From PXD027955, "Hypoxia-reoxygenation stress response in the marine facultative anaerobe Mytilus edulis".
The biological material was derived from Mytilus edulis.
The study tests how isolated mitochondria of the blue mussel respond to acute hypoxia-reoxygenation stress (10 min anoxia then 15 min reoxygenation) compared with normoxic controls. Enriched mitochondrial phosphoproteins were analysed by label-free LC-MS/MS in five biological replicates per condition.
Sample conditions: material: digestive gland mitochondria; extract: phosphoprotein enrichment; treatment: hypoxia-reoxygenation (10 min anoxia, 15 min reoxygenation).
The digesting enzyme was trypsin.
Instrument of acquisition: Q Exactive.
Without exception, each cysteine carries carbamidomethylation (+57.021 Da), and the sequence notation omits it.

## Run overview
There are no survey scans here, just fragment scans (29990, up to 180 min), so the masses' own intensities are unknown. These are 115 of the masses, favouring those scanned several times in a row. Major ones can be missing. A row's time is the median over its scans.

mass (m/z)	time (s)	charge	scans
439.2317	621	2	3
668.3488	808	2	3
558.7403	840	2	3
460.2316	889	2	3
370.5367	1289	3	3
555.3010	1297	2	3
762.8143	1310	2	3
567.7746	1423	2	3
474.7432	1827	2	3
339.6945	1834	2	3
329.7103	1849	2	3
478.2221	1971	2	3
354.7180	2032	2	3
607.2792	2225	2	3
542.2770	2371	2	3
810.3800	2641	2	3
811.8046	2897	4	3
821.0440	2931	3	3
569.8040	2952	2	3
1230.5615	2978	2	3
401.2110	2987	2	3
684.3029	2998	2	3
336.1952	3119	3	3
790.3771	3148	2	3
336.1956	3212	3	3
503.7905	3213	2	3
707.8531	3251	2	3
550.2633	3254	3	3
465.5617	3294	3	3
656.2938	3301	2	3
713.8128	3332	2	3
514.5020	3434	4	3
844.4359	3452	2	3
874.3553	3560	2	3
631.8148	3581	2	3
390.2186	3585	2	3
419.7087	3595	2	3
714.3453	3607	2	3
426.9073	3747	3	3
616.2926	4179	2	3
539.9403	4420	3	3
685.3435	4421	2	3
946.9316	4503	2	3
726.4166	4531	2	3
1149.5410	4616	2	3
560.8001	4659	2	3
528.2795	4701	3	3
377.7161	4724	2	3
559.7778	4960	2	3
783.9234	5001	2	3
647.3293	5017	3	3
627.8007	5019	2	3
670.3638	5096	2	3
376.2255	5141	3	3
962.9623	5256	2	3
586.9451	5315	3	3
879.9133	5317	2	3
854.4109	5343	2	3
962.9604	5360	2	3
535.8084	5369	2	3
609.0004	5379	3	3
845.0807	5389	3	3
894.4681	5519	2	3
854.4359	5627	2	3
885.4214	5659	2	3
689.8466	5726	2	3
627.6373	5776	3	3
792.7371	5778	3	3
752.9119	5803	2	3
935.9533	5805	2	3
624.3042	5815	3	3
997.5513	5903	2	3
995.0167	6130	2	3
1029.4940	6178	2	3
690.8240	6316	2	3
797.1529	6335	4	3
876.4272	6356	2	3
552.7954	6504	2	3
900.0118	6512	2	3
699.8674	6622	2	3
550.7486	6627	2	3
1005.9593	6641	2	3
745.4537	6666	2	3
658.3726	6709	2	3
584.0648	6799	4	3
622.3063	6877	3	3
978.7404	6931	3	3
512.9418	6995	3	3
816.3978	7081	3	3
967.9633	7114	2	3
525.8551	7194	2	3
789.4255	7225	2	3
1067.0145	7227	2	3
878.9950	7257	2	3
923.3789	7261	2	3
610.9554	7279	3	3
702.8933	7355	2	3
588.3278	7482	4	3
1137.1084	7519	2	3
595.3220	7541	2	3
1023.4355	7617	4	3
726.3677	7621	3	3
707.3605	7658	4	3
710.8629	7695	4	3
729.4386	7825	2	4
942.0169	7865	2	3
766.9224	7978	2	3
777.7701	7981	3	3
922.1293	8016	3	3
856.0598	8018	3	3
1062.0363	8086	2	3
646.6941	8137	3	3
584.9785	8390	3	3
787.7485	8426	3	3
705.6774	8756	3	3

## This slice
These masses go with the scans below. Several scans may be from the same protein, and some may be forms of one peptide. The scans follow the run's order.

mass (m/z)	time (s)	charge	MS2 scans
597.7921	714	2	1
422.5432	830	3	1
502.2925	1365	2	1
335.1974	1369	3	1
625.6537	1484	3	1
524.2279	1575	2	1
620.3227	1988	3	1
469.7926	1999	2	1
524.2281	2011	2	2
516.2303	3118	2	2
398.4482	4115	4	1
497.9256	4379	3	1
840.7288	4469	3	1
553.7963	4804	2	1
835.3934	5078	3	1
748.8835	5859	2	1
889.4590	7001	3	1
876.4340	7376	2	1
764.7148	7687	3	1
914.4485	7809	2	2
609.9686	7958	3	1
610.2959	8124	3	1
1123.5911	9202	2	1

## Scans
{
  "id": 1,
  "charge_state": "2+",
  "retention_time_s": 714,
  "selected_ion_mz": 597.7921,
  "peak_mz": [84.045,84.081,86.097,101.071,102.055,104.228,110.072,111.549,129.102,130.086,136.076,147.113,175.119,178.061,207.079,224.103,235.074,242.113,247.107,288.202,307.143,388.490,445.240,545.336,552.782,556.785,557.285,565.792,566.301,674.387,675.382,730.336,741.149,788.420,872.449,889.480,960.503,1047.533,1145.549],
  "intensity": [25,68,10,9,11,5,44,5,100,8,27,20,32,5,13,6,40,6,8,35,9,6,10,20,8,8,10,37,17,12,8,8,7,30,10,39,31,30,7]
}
Peptide call: M[Oxidation]SATNEKEIR [0.99]
Protein: Oligomycin sensitivity conferral protein (MEDL_12134, A0A8S3QNZ0)
Ions assigned:
84.081: imm(K-NH3)
235.074: b2
889.480: y7
565.792: precursor-CH4SO++
288.202: y2
175.119: y1
960.503: y8
788.420: y6
1047.533: y9
84.045: imm(E-H2O)
545.336: y4
207.079: a2
674.387: y5
102.055: imm(E)
86.097: imm(L/I)
872.449: y7-NH3
445.240: y7++
242.113: b3-CH4SO

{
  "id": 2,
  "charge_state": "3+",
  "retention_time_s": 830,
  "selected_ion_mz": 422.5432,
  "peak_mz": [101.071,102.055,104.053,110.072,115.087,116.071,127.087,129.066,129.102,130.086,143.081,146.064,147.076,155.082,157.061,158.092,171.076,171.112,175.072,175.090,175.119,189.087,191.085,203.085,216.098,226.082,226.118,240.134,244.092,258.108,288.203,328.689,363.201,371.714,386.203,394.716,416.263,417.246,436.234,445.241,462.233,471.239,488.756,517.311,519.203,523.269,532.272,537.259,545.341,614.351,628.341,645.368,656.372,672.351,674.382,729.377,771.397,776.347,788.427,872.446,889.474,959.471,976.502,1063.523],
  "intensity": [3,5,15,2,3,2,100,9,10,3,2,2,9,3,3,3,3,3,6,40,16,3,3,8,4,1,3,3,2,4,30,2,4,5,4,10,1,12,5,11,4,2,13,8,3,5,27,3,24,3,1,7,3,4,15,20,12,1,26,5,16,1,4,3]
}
Relative to scan 1, the neutral mass is about 71.04 Da heavier. The peaks in common include that scan's y1, y2, y4, y5, y6, y7 and y7++.
Peptide call: AM[Oxidation]SATNEKEIR [0.98]
Protein: Oligomycin sensitivity conferral protein (MEDL_12134, A0A8S3QNZ0)
Ions assigned:
288.203: y2
788.427: y6
545.341: y4
175.119: y1
889.474: y7
674.382: y5
104.053: imm(M)
417.246: y3
771.397: y6-NH3
445.241: y7++
394.716: y6++
102.055: imm(E)
872.446: y7-NH3
436.234: y7-H2O++
386.203: y6-NH3++
191.085: a2
656.372: y5-H2O
155.082: b2-CH4SO
158.092: y1-NH3
328.689: y5-H2O++

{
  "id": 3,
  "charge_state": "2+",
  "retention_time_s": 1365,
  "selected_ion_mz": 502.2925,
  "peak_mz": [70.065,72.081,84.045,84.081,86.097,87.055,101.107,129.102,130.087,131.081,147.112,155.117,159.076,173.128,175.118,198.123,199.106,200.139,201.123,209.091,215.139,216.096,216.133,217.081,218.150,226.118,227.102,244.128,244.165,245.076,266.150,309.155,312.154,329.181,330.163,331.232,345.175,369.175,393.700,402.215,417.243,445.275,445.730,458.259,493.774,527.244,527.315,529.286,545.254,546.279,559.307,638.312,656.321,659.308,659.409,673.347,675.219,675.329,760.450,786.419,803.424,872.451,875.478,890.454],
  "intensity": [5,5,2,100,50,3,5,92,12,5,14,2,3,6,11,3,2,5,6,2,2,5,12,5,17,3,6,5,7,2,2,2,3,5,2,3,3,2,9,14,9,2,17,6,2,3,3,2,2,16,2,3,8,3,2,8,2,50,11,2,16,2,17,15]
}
Peptide call: KDTLTNIAK [0.99]
Protein: Oligomycin sensitivity conferral protein (MEDL_12134, A0A8S3QNZ0)
Ions assigned:
84.081: imm(K-NH3)
129.102: y1-H2O
86.097: imm(L/I)
875.478: y8
218.150: y2
147.112: y1
130.087: y1-NH3
216.133: a2
760.450: y7
673.347: b6
656.321: b6-NH3
227.102: b2-NH3
201.123: y2-NH3
458.259: b4
244.128: b2
101.107: a1
200.139: y2-H2O
329.181: int(LTN)
345.175: b3
226.118: b2-H2O
312.154: int(DTL-H2O)
331.232: y3
87.055: imm(N)
445.275: y4
493.774: precursor-NH3++
559.307: b5
659.409: y6
330.163: int(DTL)
Looks chimeric with: LSKEEIER (2+), giving y1 175.118, y3 417.243, y5 675.329, y6 803.424, y7 890.454

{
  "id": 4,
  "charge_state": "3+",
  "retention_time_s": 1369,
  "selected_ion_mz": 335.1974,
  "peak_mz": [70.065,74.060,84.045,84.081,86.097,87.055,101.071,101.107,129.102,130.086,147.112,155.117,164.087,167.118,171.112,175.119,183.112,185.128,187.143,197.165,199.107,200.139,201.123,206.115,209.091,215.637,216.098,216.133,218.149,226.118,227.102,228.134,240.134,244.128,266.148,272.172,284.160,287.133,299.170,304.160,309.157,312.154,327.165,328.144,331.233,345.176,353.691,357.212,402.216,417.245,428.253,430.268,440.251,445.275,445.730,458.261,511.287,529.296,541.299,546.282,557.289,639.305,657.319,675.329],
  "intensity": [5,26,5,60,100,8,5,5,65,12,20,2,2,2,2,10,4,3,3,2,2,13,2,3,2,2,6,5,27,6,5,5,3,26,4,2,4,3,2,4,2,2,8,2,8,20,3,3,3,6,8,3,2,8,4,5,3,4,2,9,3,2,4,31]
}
The same neutral mass as scan 3, in a different charge state and at about the same time. Recurring here: scan 3's b2, b3, b4, y1, y2, y3 and y4.
Peptide call: KDTLTNIAK [0.99]
Protein: Oligomycin sensitivity conferral protein (MEDL_12134, A0A8S3QNZ0)
Ions assigned:
86.097: imm(L/I)
129.102: y1-H2O
84.081: imm(K-NH3)
218.149: y2
74.060: y1++
244.128: b2
345.176: b3
147.112: y1
200.139: y2-H2O
130.086: y1-NH3
327.165: b3-H2O
445.275: y4
87.055: imm(N)
428.253: y4-NH3
331.233: y3
226.118: b2-H2O
216.098: int(TN)
216.133: a2
228.134: int(NI)
458.261: b4
227.102: b2-NH3
101.107: a1
529.296: y5-NH3
185.128: int(IA)
430.268: a4
440.251: b4-H2O
541.299: b5-H2O
164.087: b3-H2O++
299.170: int(NIA)
201.123: y2-NH3

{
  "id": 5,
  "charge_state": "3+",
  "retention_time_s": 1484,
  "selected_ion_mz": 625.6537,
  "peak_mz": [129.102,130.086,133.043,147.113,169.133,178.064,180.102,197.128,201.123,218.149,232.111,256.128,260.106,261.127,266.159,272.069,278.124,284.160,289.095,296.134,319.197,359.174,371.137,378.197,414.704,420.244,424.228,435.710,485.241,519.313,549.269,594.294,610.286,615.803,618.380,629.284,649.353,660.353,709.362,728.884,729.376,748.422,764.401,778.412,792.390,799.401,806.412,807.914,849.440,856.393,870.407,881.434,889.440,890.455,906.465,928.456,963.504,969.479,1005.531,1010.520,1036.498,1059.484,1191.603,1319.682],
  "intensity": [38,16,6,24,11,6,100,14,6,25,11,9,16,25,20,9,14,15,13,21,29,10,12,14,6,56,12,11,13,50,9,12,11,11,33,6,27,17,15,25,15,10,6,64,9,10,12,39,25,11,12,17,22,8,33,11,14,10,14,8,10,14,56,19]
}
Peptide call: IM[Oxidation]SAHKGEVQCVVTTAK [0.99]
Protein: Oligomycin sensitivity conferral protein (MEDL_12134, A0A8S3QNZ0)
Ions assigned:
778.412: y7
420.244: y4
1191.603: y11
519.313: y5
807.914: y15++
129.102: y1-H2O
906.465: y8
618.380: y6
319.197: y3
218.149: y2
728.884: y13++
261.127: b2
147.113: y1
889.440: y8-NH3
296.134: int(SAH)
266.159: int(HK)
1319.682: y12
881.434: y16++
660.353: y12++
130.086: y1-NH3
260.106: int(CV)
284.160: b3-CH4SO
1005.531: y9
278.124: int(SAH-H2O)
197.128: b2-CH4SO
485.241: b9++
289.095: int(QC)
806.412: b8-CH4SO
870.407: b8
424.228: int(SAHK)
435.710: b8++
232.111: int(CV-CO)
359.174: int(CVV)
969.479: b9
799.401: y15-NH3++
549.269: b10++
133.043: imm(C(cam))
764.401: y14++
201.123: y2-NH3
629.284: b11++

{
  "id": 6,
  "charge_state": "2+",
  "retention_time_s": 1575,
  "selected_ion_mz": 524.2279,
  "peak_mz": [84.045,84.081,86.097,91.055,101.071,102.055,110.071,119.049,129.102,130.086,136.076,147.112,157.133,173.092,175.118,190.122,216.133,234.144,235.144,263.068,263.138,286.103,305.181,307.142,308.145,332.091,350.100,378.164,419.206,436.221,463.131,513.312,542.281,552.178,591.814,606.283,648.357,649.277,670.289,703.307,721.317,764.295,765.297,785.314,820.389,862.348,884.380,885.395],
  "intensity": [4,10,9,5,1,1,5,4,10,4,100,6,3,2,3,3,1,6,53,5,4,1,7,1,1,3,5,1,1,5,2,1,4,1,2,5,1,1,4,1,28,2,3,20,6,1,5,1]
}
Peptide call: YVDM[Oxidation]SMASK [0.95]
Protein: Oligomycin sensitivity conferral protein (MEDL_12134, A0A8S3QNZ0)
Ions assigned:
136.076: imm(Y)
235.144: a2
721.317: y7-CH4SO
785.314: y7
84.081: imm(K-NH3)
129.102: y1-H2O
305.181: y3
820.389: y8-CH4SO
234.144: y2
147.112: y1
263.068: int(DM[Oxidation])
350.100: int(DM[Oxidation]S)
884.380: y8
436.221: y4
130.086: y1-NH3
670.289: y6
263.138: b2
332.091: int(DM[Oxidation]S-H2O)
378.164: b3
216.133: y2-H2O

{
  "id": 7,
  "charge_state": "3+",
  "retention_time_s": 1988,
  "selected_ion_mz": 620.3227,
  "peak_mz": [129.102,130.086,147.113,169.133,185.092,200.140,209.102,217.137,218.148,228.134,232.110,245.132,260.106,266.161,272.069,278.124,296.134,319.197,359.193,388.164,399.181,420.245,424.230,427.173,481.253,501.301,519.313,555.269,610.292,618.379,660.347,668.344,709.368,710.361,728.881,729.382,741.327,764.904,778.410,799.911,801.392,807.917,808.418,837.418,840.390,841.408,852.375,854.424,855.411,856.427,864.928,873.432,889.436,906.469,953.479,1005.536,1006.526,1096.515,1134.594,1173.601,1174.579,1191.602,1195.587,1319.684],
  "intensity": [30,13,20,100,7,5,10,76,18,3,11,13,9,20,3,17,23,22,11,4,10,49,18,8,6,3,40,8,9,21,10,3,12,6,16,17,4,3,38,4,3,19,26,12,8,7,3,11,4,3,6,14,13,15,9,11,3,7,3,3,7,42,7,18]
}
Compared with scan 5, the neutral mass is about 15.99 Da lighter. Shared peaks include that scan's y7, y8, y9, y11, y12, y12++, y13++ and y15++. Moved by the same mass, divided by the ion's charge: scan 5's b2 to 245.132, b8 to 854.424, b9 to 953.479, y16++ to 873.432.
Peptide call: IMSAHKGEVQCVVTTAK [0.99]
Protein: Oligomycin sensitivity conferral protein (MEDL_12134, A0A8S3QNZ0)
Ions assigned:
217.137: a2
420.245: y4
1191.602: y11
519.313: y5
778.410: y7
129.102: y1-H2O
808.418: y15++ isotope
296.134: int(SAH)
319.197: y3
618.379: y6
266.161: int(HK)
147.113: y1
807.917: y15++
218.148: y2
1319.684: y12
424.230: int(SAHK)
729.382: y13++ isotope
278.124: int(SAH-H2O)
728.881: y13++
906.469: y8
873.432: y16++
245.132: b2
889.436: y8-NH3
130.086: y1-NH3
232.110: int(CV-CO)
854.424: b8
1005.536: y9
660.347: y12++
209.102: int(AH)
260.106: int(CV)
953.479: b9
427.173: int(MSAH)
1174.579: y11-NH3
864.928: y16-NH3++
200.140: y2-H2O
388.164: int(VQC)
668.344: b6
1134.594: y10
228.134: int(VQ)
501.301: y5-H2O
1173.601: y11-H2O

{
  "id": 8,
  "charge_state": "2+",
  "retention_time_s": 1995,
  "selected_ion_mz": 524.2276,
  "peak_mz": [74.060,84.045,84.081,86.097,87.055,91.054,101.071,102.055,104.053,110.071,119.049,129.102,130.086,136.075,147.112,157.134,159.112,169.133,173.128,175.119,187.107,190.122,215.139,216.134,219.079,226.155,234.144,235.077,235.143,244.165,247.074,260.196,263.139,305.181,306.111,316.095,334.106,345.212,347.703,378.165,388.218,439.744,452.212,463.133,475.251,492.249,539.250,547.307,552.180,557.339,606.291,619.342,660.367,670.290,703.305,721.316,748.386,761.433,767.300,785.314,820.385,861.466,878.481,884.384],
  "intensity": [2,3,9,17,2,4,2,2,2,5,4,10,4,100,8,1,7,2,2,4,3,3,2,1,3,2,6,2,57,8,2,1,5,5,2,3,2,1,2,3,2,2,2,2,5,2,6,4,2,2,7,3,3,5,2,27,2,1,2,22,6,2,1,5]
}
The same precursor as scan 6, but 7 min later. A modification may sit on another residue here, which would move the fragments between the two sites. The peaks in common include that scan's b2, b3, y1, y2, y3, y6, y7 and y8.
Peptide call: YVDMSM[Oxidation]ASK [0.98]
Protein: Oligomycin sensitivity conferral protein (MEDL_12134, A0A8S3QNZ0)
Ions assigned:
136.075: imm(Y)
235.143: a2
721.316: y7-CH4SO
785.314: y7
129.102: y1-H2O
84.081: imm(K-NH3)
147.112: y1
606.291: y6-CH4SO
234.144: y2
539.250: y5
820.385: y8-CH4SO
670.290: y6
263.139: b2
475.251: y5-CH4SO
305.181: y3
884.384: y8
130.086: y1-NH3
378.165: b3
219.079: int(MS)
316.095: int(DMS-H2O)
452.212: y4
388.218: y4-CH4SO
767.300: y7-H2O
334.106: int(DMS)
247.074: int(DM)
306.111: int(SM[Oxidation]A)
104.053: imm(M)
216.134: y2-H2O

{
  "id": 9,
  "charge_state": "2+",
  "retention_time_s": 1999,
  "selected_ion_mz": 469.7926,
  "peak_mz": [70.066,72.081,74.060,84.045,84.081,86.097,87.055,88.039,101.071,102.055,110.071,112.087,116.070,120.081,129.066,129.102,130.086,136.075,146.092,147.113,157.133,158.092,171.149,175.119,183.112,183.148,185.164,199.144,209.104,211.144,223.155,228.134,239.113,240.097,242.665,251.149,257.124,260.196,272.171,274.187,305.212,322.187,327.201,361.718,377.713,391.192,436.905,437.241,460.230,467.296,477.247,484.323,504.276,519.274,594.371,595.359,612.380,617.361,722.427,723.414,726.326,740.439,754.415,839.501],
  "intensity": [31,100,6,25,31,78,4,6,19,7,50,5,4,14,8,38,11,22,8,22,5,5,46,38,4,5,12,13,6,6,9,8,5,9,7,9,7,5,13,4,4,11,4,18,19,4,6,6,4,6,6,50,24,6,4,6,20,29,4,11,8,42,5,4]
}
Peptide call: VVQQPLVR [0.99]
Protein: Uncharacterized protein (MEDL_56254, A0A8S3UNA4)
Ions assigned:
72.081: imm(V)
86.097: imm(L/I)
484.323: y4
171.149: a2
740.439: y6
175.119: y1
70.066: imm(P)
84.045: imm(Q-NH3)
612.380: y5
101.071: imm(Q)
199.144: b2
723.414: y6-NH3
228.134: int(VQ)
242.665: y4++
257.124: int(QQ)
467.296: y4-NH3
211.144: int(PL)
595.359: y5-NH3
183.148: int(PL-CO)
158.092: y1-NH3
112.087: imm(R-NH3)
327.201: b3
274.187: y2
839.501: y7

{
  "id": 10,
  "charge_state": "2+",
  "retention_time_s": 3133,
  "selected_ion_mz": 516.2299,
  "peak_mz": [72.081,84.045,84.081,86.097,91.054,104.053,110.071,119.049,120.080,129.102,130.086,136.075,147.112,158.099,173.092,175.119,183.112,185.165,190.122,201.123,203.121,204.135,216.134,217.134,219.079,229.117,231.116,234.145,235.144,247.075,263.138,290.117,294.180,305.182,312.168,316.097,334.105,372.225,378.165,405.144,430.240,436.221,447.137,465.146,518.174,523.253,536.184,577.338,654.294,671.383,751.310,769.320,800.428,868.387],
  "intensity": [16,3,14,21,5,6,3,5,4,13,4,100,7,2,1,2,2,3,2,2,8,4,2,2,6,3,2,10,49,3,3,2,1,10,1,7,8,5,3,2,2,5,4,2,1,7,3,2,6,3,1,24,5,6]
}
Compared with scan 8, the neutral mass is about 16.00 Da lighter. Shared peaks include that scan's b2, b3, y1, y2 and y3. Moved by the same mass: scan 8's y4 to 436.221, y5 to 523.253, y6 to 654.294, y7 to 769.320, y8 to 868.387.
Peptide call: YVDMSMASK [0.99]
Protein: Oligomycin sensitivity conferral protein (MEDL_12134, A0A8S3QNZ0)
Ions assigned:
136.075: imm(Y)
235.144: a2
769.320: y7
72.081: imm(V)
84.081: imm(K-NH3)
129.102: y1-H2O
234.145: y2
305.182: y3
334.105: int(DMS)
147.112: y1
316.097: int(DMS-H2O)
523.253: y5
868.387: y8
654.294: y6
104.053: imm(M)
219.079: int(MS)
436.221: y4
130.086: y1-NH3
263.138: b2
247.075: int(DM)
378.165: b3
216.134: y2-H2O
465.146: int(DMSM)
290.117: int(SMA)
751.310: y7-H2O

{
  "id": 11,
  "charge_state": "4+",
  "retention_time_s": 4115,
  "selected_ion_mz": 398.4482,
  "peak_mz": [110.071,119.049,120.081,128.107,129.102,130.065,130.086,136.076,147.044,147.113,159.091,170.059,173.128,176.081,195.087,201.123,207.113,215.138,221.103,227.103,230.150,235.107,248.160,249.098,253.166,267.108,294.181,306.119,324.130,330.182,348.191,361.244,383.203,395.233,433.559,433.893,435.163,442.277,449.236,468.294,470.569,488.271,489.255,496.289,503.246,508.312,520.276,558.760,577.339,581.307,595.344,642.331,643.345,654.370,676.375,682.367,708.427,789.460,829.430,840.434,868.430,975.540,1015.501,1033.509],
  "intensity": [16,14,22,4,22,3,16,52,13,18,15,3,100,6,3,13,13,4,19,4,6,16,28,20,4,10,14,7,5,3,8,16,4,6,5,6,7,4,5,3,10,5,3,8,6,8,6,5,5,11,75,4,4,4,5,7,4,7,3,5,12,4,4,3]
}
Peptide call: YEHGEWLRPEFK [0.99]
Protein: GPR158/179 extracellular domain-containing protein (MEDL_33437, A0A8S3SHR1)
Ions assigned:
136.076: imm(Y)
129.102: y1-H2O
120.081: imm(F)
147.113: y1
110.071: imm(H)
130.086: y1-NH3
159.091: imm(W)
294.181: y2
581.307: y9++
496.289: int(LRPE)
789.460: y6
306.119: int(EHG-H2O)
433.893: y10+++ isotope
395.233: y6++
503.246: y4-NH3
520.276: y4
676.375: y5
433.559: y10+++
324.130: int(EHG)
488.271: y7++
975.540: y7
383.203: int(RPE)
330.182: y5-NH3++

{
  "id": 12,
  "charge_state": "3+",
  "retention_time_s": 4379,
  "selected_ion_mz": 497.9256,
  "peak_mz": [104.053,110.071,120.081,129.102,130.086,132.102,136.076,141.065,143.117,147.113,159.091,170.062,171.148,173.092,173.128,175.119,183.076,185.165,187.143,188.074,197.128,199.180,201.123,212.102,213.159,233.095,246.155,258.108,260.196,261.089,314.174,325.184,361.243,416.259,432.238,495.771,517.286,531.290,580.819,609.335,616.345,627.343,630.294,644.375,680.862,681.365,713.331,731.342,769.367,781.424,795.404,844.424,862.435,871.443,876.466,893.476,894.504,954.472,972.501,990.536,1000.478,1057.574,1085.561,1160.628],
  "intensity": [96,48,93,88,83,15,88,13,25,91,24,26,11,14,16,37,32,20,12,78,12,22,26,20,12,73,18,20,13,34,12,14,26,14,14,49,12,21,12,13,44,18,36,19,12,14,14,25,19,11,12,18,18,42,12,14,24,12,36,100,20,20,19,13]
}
Peptide call: MEAGLPNRFDTLK [0.99]
Protein: GPR158/179 extracellular domain-containing protein (MEDL_33437, A0A8S3SHR1)
Ions assigned:
990.536: y8
104.053: imm(M)
120.081: imm(F)
147.113: y1
129.102: y1-H2O
130.086: y1-NH3
233.095: a2
495.771: y8++
616.345: y11++
630.294: int(PNRFD)
261.089: b2
361.243: y3
731.342: int(PNRFDT)
258.108: int(EAG)
212.102: int(PN)
893.476: y7
325.184: int(LPN)
713.331: b7
681.365: y12++ isotope
260.196: y2
1160.628: y10
876.466: y7-NH3
580.819: y10++
680.862: y12++

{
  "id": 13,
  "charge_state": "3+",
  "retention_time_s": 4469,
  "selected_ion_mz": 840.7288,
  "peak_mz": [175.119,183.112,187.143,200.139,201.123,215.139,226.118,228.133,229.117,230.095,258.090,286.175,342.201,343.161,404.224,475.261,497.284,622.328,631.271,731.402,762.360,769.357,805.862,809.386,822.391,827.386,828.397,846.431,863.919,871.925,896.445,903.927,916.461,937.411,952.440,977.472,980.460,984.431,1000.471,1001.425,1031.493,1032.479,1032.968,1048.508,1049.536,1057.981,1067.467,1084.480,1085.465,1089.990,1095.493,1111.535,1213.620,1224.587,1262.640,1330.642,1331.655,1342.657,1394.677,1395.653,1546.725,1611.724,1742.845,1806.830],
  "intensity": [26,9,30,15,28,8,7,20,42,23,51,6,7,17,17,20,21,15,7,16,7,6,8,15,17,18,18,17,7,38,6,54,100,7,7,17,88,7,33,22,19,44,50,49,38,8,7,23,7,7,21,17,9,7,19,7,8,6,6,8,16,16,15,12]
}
Peptide call: IDINPCPVSEGNKDPNM[Oxidation]FAGTAR picked at isotope +1 [0.95]
Protein: GPR158/179 extracellular domain-containing protein (MEDL_33437, A0A8S3SHR1)
Ions assigned:
916.461: y9-CH4SO
980.460: y9
903.927: y17++
1032.479: y19++
229.117: b2
871.925: y17-CH4SO++
1000.471: y19-CH4SO++
201.123: a2
175.119: y1
1095.493: y10
475.261: y5
1031.493: y10-CH4SO
404.224: y4
343.161: int(DIN)
1546.725: y15-CH4SO
622.328: y6
1742.845: y17-CH4SO
1806.830: y17
805.862: y15++
1331.655: y13-CH4SO isotope
762.360: y14++
342.201: b3
1330.642: y13-CH4SO
769.357: y7

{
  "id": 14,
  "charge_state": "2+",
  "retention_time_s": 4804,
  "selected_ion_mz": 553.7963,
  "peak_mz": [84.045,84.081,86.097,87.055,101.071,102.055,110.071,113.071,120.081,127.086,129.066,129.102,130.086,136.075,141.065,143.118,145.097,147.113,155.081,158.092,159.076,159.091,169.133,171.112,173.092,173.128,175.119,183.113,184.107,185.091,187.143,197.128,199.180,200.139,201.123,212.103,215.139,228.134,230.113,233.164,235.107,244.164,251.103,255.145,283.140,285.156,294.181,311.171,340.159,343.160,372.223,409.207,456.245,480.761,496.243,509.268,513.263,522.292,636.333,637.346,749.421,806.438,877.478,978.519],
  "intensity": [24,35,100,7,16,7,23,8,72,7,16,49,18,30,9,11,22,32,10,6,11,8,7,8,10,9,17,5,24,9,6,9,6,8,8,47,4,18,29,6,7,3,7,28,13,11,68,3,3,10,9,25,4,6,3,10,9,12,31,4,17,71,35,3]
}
Peptide call: AGTAGLNLDFK [0.99]
Protein: GPR158/179 extracellular domain-containing protein (MEDL_33437, A0A8S3SHR1)
Ions assigned:
86.097: imm(L/I)
120.081: imm(F)
806.438: y7
294.181: y2
129.102: y1-H2O
212.103: b3-H2O
84.081: imm(K-NH3)
877.478: y8
147.113: y1
636.333: y5
230.113: b3
409.207: y3
145.097: int(TA-CO)
130.086: y1-NH3
228.134: int(LN)
749.421: y6
129.066: b2
101.071: a2
283.140: b4-H2O
522.292: y4
143.118: int(GL-CO)
159.076: int(GT)
285.156: int(GLN)
173.092: int(TA)
509.268: y10-H2O++
343.160: int(NLD)
155.081: int(TA-H2O)
141.065: int(GT-H2O)
200.139: int(LN-CO)
171.112: int(GL)
87.055: imm(N)
480.761: y9-H2O++
456.245: int(LNLD)
978.519: y9
340.159: b5-H2O

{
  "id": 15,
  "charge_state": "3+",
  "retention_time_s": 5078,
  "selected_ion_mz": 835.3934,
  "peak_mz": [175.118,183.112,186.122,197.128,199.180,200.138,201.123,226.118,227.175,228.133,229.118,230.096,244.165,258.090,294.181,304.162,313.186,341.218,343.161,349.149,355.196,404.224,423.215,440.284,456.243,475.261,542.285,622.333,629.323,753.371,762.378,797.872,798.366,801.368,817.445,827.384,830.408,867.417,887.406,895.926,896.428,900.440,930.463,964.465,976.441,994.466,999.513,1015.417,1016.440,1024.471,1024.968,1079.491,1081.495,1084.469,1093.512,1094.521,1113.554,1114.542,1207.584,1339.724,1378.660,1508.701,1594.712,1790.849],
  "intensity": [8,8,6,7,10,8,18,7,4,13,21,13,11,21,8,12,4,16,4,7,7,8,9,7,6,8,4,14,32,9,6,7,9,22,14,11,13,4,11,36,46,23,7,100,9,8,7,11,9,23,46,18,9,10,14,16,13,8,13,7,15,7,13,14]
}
Peptide call: IDINPCPVSEGNKDPNMFAGTAR picked at isotope +1 [0.98]
Protein: GPR158/179 extracellular domain-containing protein (MEDL_33437, A0A8S3SHR1)
Ions assigned:
964.465: y9
1024.968: y19++ isotope
896.428: y17++ isotope
895.926: y17++
1024.471: y19++
229.118: b2
201.123: a2
1079.491: y10
1378.660: y13
1790.849: y17
622.333: y6
1207.584: y11
1594.712: y15
887.406: y17-NH3++
1081.495: y20++
753.371: y7
175.118: y1
475.261: y5
404.224: y4
797.872: y15++
456.243: b4
867.417: y8
343.161: int(DIN)

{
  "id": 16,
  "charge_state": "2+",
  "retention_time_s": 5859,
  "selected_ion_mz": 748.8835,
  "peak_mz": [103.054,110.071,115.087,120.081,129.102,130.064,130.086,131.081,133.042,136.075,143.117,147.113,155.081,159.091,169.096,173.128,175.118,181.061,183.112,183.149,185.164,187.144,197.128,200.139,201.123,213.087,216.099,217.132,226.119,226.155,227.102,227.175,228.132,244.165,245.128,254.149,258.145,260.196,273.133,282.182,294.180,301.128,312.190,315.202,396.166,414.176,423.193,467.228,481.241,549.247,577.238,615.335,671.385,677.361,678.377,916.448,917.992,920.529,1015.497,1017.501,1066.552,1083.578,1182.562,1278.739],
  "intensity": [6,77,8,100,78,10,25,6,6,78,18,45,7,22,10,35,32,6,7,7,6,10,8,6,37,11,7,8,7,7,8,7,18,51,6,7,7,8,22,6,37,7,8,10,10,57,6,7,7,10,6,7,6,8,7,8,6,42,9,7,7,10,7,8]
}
Peptide call: FEHYPLTFFAPK [0.90]
Protein: GPR158/179 extracellular domain-containing protein (MEDL_33437, A0A8S3SHR1)
Ions assigned:
120.081: imm(F)
136.075: imm(Y)
129.102: y1-H2O
110.071: imm(H)
414.176: b3
244.165: y2
147.113: y1
920.529: y8
294.180: int(PLT-H2O)
130.086: y1-NH3
273.133: int(HY-CO)
315.202: y3
1083.578: y9
396.166: b3-H2O
169.096: int(AP)
549.247: a4
677.361: int(PLTFFA)
312.190: int(PLT)
301.128: int(HY)
226.155: y2-H2O
1182.562: b9
467.228: int(TFFA)
1066.552: y9-NH3
577.238: b4

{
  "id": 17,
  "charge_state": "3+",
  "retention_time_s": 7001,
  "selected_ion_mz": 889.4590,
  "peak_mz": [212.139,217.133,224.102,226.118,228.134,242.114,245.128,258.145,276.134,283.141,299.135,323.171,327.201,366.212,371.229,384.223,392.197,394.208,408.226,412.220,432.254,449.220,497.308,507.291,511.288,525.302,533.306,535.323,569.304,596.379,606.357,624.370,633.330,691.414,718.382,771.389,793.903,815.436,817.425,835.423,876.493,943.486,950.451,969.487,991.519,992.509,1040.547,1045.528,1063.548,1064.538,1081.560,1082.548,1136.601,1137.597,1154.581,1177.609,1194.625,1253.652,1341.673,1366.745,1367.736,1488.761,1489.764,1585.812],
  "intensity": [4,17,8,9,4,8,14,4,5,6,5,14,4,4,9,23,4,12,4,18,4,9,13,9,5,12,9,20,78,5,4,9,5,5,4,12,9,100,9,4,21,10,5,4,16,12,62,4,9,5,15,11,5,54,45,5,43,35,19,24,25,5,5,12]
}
Peptide call: FVKEEFTSIPFFGPPQPGQTGSIR [0.99]
Protein: GPR158/179 extracellular domain-containing protein (MEDL_33437, A0A8S3SHR1)
Ions assigned:
815.436: y8
569.304: y11++
1040.547: y10
1137.597: y11
1194.625: y12
1341.673: y13
217.133: int(PF-CO)
1081.560: b9
323.171: int(PPQ)
245.128: int(PF)
1585.812: y15
943.486: y9
1063.548: b9-H2O
226.118: int(PQ)
533.306: y5
449.220: int(PFFG)
283.141: int(QPG)
950.451: b8-H2O
633.330: b5
1064.538: b9-NH3
1489.764: y14 isotope
1488.761: y14
1177.609: y12-NH3
392.197: int(PFF)
432.254: y4
718.382: y7
408.226: y8++
258.145: int(KE)

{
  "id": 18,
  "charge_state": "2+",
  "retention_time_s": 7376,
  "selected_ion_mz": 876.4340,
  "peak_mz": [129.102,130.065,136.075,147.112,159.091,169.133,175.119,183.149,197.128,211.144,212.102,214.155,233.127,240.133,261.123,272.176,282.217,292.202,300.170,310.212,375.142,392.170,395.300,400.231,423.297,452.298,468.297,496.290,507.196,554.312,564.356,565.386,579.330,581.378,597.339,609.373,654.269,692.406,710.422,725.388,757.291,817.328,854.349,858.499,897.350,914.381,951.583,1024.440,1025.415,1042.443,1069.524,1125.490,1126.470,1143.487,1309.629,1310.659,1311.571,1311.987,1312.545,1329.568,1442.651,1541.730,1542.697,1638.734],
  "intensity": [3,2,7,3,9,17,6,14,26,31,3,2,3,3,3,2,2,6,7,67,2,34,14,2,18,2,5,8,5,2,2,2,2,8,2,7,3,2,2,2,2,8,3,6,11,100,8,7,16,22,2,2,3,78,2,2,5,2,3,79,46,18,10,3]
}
Peptide call: LPVLWTQPYFDCGR [0.99]
Protein: GPR158/179 extracellular domain-containing protein (MEDL_33437, A0A8S3SHR1)
Ions assigned:
914.381: y7
1329.568: y10
1143.487: y9
310.212: b3
1442.651: y11
392.170: y3
211.144: b2
197.128: int(PV)
1042.443: y8
1541.730: y12
423.297: b4
169.133: int(PV-CO)
1025.415: y8-NH3
183.149: a2
395.300: a4
897.350: y7-NH3
159.091: imm(W)
496.290: int(PVLW)
817.328: y6
581.378: a5
609.373: b5
136.075: imm(Y)
300.170: int(LW)
175.119: y1
292.202: b3-H2O
507.196: y4
1312.545: y10-NH3
1126.470: y9-NH3
654.269: y5
261.123: int(PY)
233.127: int(PY-CO)
692.406: b6-H2O
597.339: int(PVLWT)
710.422: b6
272.176: int(LW-CO)
375.142: y3-NH3
282.217: a3

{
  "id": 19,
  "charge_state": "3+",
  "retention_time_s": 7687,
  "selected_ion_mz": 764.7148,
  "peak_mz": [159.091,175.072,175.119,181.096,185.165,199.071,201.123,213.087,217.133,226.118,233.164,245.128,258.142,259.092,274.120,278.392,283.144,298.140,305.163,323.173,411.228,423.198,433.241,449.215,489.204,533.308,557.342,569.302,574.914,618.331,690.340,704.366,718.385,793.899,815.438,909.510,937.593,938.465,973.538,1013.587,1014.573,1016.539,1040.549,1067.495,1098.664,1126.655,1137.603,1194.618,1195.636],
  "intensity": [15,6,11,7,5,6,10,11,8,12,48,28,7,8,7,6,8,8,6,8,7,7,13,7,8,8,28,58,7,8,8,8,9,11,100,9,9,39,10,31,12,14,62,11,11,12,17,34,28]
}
Relative to scan 17, the neutral mass is about 374.23 Da lighter. The peaks in common include that scan's y5, y7, y8, y10, y11, y11++ and y12. Moved by the same mass: scan 17's b5 to 259.092 (b2 here).
Peptide call: EEFTSIPFFGPPQPGQTGSIR [0.90]
Protein: GPR158/179 extracellular domain-containing protein (MEDL_33437, A0A8S3SHR1)
Ions assigned:
815.438: y8
1040.549: y10
569.302: y11++
1194.618: y12
1137.603: y11
175.119: y1
718.385: y7
259.092: b2
533.308: y5
323.173: int(PPQ)
258.142: int(GSI)

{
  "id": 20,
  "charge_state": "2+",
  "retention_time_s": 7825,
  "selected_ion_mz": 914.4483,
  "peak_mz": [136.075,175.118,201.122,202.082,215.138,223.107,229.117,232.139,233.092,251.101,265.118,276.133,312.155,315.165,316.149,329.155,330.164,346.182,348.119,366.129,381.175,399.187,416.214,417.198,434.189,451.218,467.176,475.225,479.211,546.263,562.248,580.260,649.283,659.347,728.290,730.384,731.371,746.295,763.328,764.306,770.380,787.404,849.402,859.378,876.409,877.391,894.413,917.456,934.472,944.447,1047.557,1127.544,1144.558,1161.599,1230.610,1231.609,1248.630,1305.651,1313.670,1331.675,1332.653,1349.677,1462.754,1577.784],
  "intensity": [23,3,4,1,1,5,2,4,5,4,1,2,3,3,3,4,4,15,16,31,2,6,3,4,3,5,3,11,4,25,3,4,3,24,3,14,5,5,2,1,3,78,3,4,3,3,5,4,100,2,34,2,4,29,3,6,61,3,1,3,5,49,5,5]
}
Peptide call: YSDLTSNLFGALAENGR [0.99]
Protein: Oligomycin sensitivity conferral protein (MEDL_12134, A0A8S3QNZ0)
Ions assigned:
934.472: y9
787.404: y8
1248.630: y12
1349.677: y13
1047.557: y10
366.129: b3
1161.599: y11
546.263: y5
659.347: y6
136.075: imm(Y)
348.119: b3-H2O
346.182: y3
730.384: y7
475.225: y4
1231.609: y12-NH3
451.218: a4
1332.653: y13-NH3
1577.784: y15
1462.754: y14
223.107: a2
894.413: b8
233.092: b2-H2O
232.139: y2
201.122: int(DL-CO)
251.101: b2
330.164: int(DLT)
329.155: y3-NH3
580.260: b5
479.211: b4
417.198: int(SDLT)
315.165: int(SNL)
175.118: y1
770.380: y8-NH3
316.149: int(SDL)
312.155: int(DLT-H2O)
1331.675: y13-H2O
1230.610: y12-H2O
649.283: b6-H2O
562.248: b5-H2O
416.214: int(LTSN)
876.409: b8-H2O
877.391: b8-NH3
276.133: int(FGA)
229.117: int(DL)
763.328: b7-H2O
215.138: int(LT)
202.082: int(SN)
764.306: b7-NH3

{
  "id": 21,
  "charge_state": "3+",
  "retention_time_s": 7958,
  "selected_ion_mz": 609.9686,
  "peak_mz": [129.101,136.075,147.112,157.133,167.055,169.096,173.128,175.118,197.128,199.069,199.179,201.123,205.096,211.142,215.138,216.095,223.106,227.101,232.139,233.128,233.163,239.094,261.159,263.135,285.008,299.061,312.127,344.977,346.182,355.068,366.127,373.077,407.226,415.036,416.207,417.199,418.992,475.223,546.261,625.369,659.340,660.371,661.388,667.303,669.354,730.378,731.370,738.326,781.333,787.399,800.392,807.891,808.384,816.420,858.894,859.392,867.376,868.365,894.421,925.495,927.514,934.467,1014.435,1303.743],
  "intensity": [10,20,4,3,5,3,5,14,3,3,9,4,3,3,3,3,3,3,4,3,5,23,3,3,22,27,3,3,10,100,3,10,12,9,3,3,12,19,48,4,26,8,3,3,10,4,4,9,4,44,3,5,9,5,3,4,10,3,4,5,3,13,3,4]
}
Same neutral mass as scan 20, at another charge, but 2 min later. Recurring here: scan 20's y2, y3, y4, y5, y6, y7, y8 and y9.
Peptide call: YSDLTSNLFGALAENGR [0.99]
Protein: Oligomycin sensitivity conferral protein (MEDL_12134, A0A8S3QNZ0)
Ions assigned:
546.261: y5
787.399: y8
659.340: y6
136.075: imm(Y)
475.223: y4
175.118: y1
934.467: y9
346.182: y3
730.378: y7
894.421: b8
781.333: b7
232.139: y2
366.127: b3
223.106: a2

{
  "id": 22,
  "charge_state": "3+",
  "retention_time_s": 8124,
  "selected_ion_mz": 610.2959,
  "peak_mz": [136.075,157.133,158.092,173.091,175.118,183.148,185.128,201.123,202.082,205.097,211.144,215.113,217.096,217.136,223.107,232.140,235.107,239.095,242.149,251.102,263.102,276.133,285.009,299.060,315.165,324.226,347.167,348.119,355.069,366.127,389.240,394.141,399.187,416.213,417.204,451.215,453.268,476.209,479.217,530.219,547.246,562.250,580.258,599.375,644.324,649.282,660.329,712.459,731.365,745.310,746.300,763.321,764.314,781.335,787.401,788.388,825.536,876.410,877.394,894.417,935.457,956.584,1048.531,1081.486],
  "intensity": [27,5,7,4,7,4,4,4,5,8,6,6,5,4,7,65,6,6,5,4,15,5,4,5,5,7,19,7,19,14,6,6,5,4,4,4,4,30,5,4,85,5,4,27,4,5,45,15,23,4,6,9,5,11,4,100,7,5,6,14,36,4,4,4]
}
Against scan 21, the neutral mass is about 0.98 Da heavier. Recurring here: scan 21's b3, b7, b8, y1 and y2. Shifted by that mass: that scan's y3 to 347.167, y4 to 476.209, y5 to 547.246, y6 to 660.329, y7 to 731.365.
Peptide call: YSDLTSNLFGALAEN[Deamidated]GR [0.99]
Protein: Oligomycin sensitivity conferral protein (MEDL_12134, A0A8S3QNZ0)
Ions assigned:
788.388: y8
547.246: y5
232.140: y2
660.329: y6
935.457: y9
476.209: y4
136.075: imm(Y)
731.365: y7
347.167: y3
366.127: b3
894.417: b8
781.335: b7
763.321: b7-H2O
205.097: int(FG)
158.092: y1-NH3
223.107: a2
348.119: b3-H2O
175.118: y1
877.394: b8-NH3
215.113: y2-NH3
764.314: b7-NH3
479.217: b4
276.133: int(FGA)
157.133: int(AL-CO)
202.082: int(SN)
562.250: b5-H2O
649.282: b6-H2O
242.149: int(GAL)
315.165: int(SNL)
876.410: b8-H2O
1048.531: y10
580.258: b5
185.128: int(AL)
251.102: b2
1081.486: b10-NH3
530.219: y5-NH3
416.213: int(LTSN)
451.215: a4

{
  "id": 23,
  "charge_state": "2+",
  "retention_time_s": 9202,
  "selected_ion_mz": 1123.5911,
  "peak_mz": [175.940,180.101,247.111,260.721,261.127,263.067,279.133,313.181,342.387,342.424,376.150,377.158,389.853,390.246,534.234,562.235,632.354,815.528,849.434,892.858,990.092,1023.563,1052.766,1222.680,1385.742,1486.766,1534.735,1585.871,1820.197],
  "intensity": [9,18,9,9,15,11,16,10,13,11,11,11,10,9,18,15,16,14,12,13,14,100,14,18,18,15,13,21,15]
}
Peptide call: IM[Oxidation]DWVVTYVVPFFGLDSLK picked at isotope +1 [0.80]
Protein: GPR158/179 extracellular domain-containing protein (MEDL_33437, A0A8S3SHR1), if the peptide is right
Ions assigned:
1023.563: y9
632.354: y6
562.235: b4
261.127: b2
376.150: b3

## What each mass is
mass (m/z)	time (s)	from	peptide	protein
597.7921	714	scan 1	M[Oxidation]SATNEKEIR	Oligomycin sensitivity conferral protein (A0A8S3QNZ0)
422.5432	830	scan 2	AM[Oxidation]SATNEKEIR	Oligomycin sensitivity conferral protein (A0A8S3QNZ0)
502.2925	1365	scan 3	KDTLTNIAK	Oligomycin sensitivity conferral protein (A0A8S3QNZ0)
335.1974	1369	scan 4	KDTLTNIAK	Oligomycin sensitivity conferral protein (A0A8S3QNZ0)
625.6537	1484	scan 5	IM[Oxidation]SAHKGEVQCVVTTAK	Oligomycin sensitivity conferral protein (A0A8S3QNZ0)
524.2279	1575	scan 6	YVDM[Oxidation]SMASK	Oligomycin sensitivity conferral protein (A0A8S3QNZ0)
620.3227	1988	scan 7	IMSAHKGEVQCVVTTAK	Oligomycin sensitivity conferral protein (A0A8S3QNZ0)
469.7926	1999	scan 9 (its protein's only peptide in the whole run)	VVQQPLVR	Uncharacterized protein (A0A8S3UNA4) (rests on one peptide)
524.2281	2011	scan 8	YVDMSM[Oxidation]ASK	Oligomycin sensitivity conferral protein (A0A8S3QNZ0)
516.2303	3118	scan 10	YVDMSMASK	Oligomycin sensitivity conferral protein (A0A8S3QNZ0)
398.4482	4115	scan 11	YEHGEWLRPEFK	GPR158/179 extracellular domain-containing protein (A0A8S3SHR1)
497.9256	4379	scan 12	MEAGLPNRFDTLK	GPR158/179 extracellular domain-containing protein (A0A8S3SHR1)
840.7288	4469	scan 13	IDINPCPVSEGNKDPNM[Oxidation]FAGTAR picked at isotope +1	GPR158/179 extracellular domain-containing protein (A0A8S3SHR1)
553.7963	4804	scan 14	AGTAGLNLDFK	GPR158/179 extracellular domain-containing protein (A0A8S3SHR1)
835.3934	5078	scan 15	IDINPCPVSEGNKDPNMFAGTAR picked at isotope +1	GPR158/179 extracellular domain-containing protein (A0A8S3SHR1)
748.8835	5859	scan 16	FEHYPLTFFAPK	GPR158/179 extracellular domain-containing protein (A0A8S3SHR1)
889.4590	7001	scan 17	FVKEEFTSIPFFGPPQPGQTGSIR	GPR158/179 extracellular domain-containing protein (A0A8S3SHR1)
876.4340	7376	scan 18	LPVLWTQPYFDCGR	GPR158/179 extracellular domain-containing protein (A0A8S3SHR1)
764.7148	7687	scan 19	EEFTSIPFFGPPQPGQTGSIR	GPR158/179 extracellular domain-containing protein (A0A8S3SHR1)
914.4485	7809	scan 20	YSDLTSNLFGALAENGR	Oligomycin sensitivity conferral protein (A0A8S3QNZ0)
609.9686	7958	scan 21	YSDLTSNLFGALAENGR	Oligomycin sensitivity conferral protein (A0A8S3QNZ0)
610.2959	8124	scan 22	YSDLTSNLFGALAEN[Deamidated]GR	Oligomycin sensitivity conferral protein (A0A8S3QNZ0)
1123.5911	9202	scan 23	IM[Oxidation]DWVVTYVVPFFGLDSLK picked at isotope +1 (uncertain)	GPR158/179 extracellular domain-containing protein (A0A8S3SHR1), if the peptide is right

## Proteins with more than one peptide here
- Scans 1, 2, 3, 4, 5, 6, 7, 8, 10, 20, 21 and 22: 6 peptides of Oligomycin sensitivity conferral protein (MEDL_12134, A0A8S3QNZ0). These scans cover residues 85-93, 97-113, 127-154 and 189-197 of its 209 residues.
- Scans 11, 12, 13, 14, 15, 16, 17, 18 and 19: 8 peptides of GPR158/179 extracellular domain-containing protein (MEDL_33437, A0A8S3SHR1). These scans cover residues 219-256, 299-321, 603-613, 665-688 and 800-812 of its 841 residues. Scan 23 may belong here too.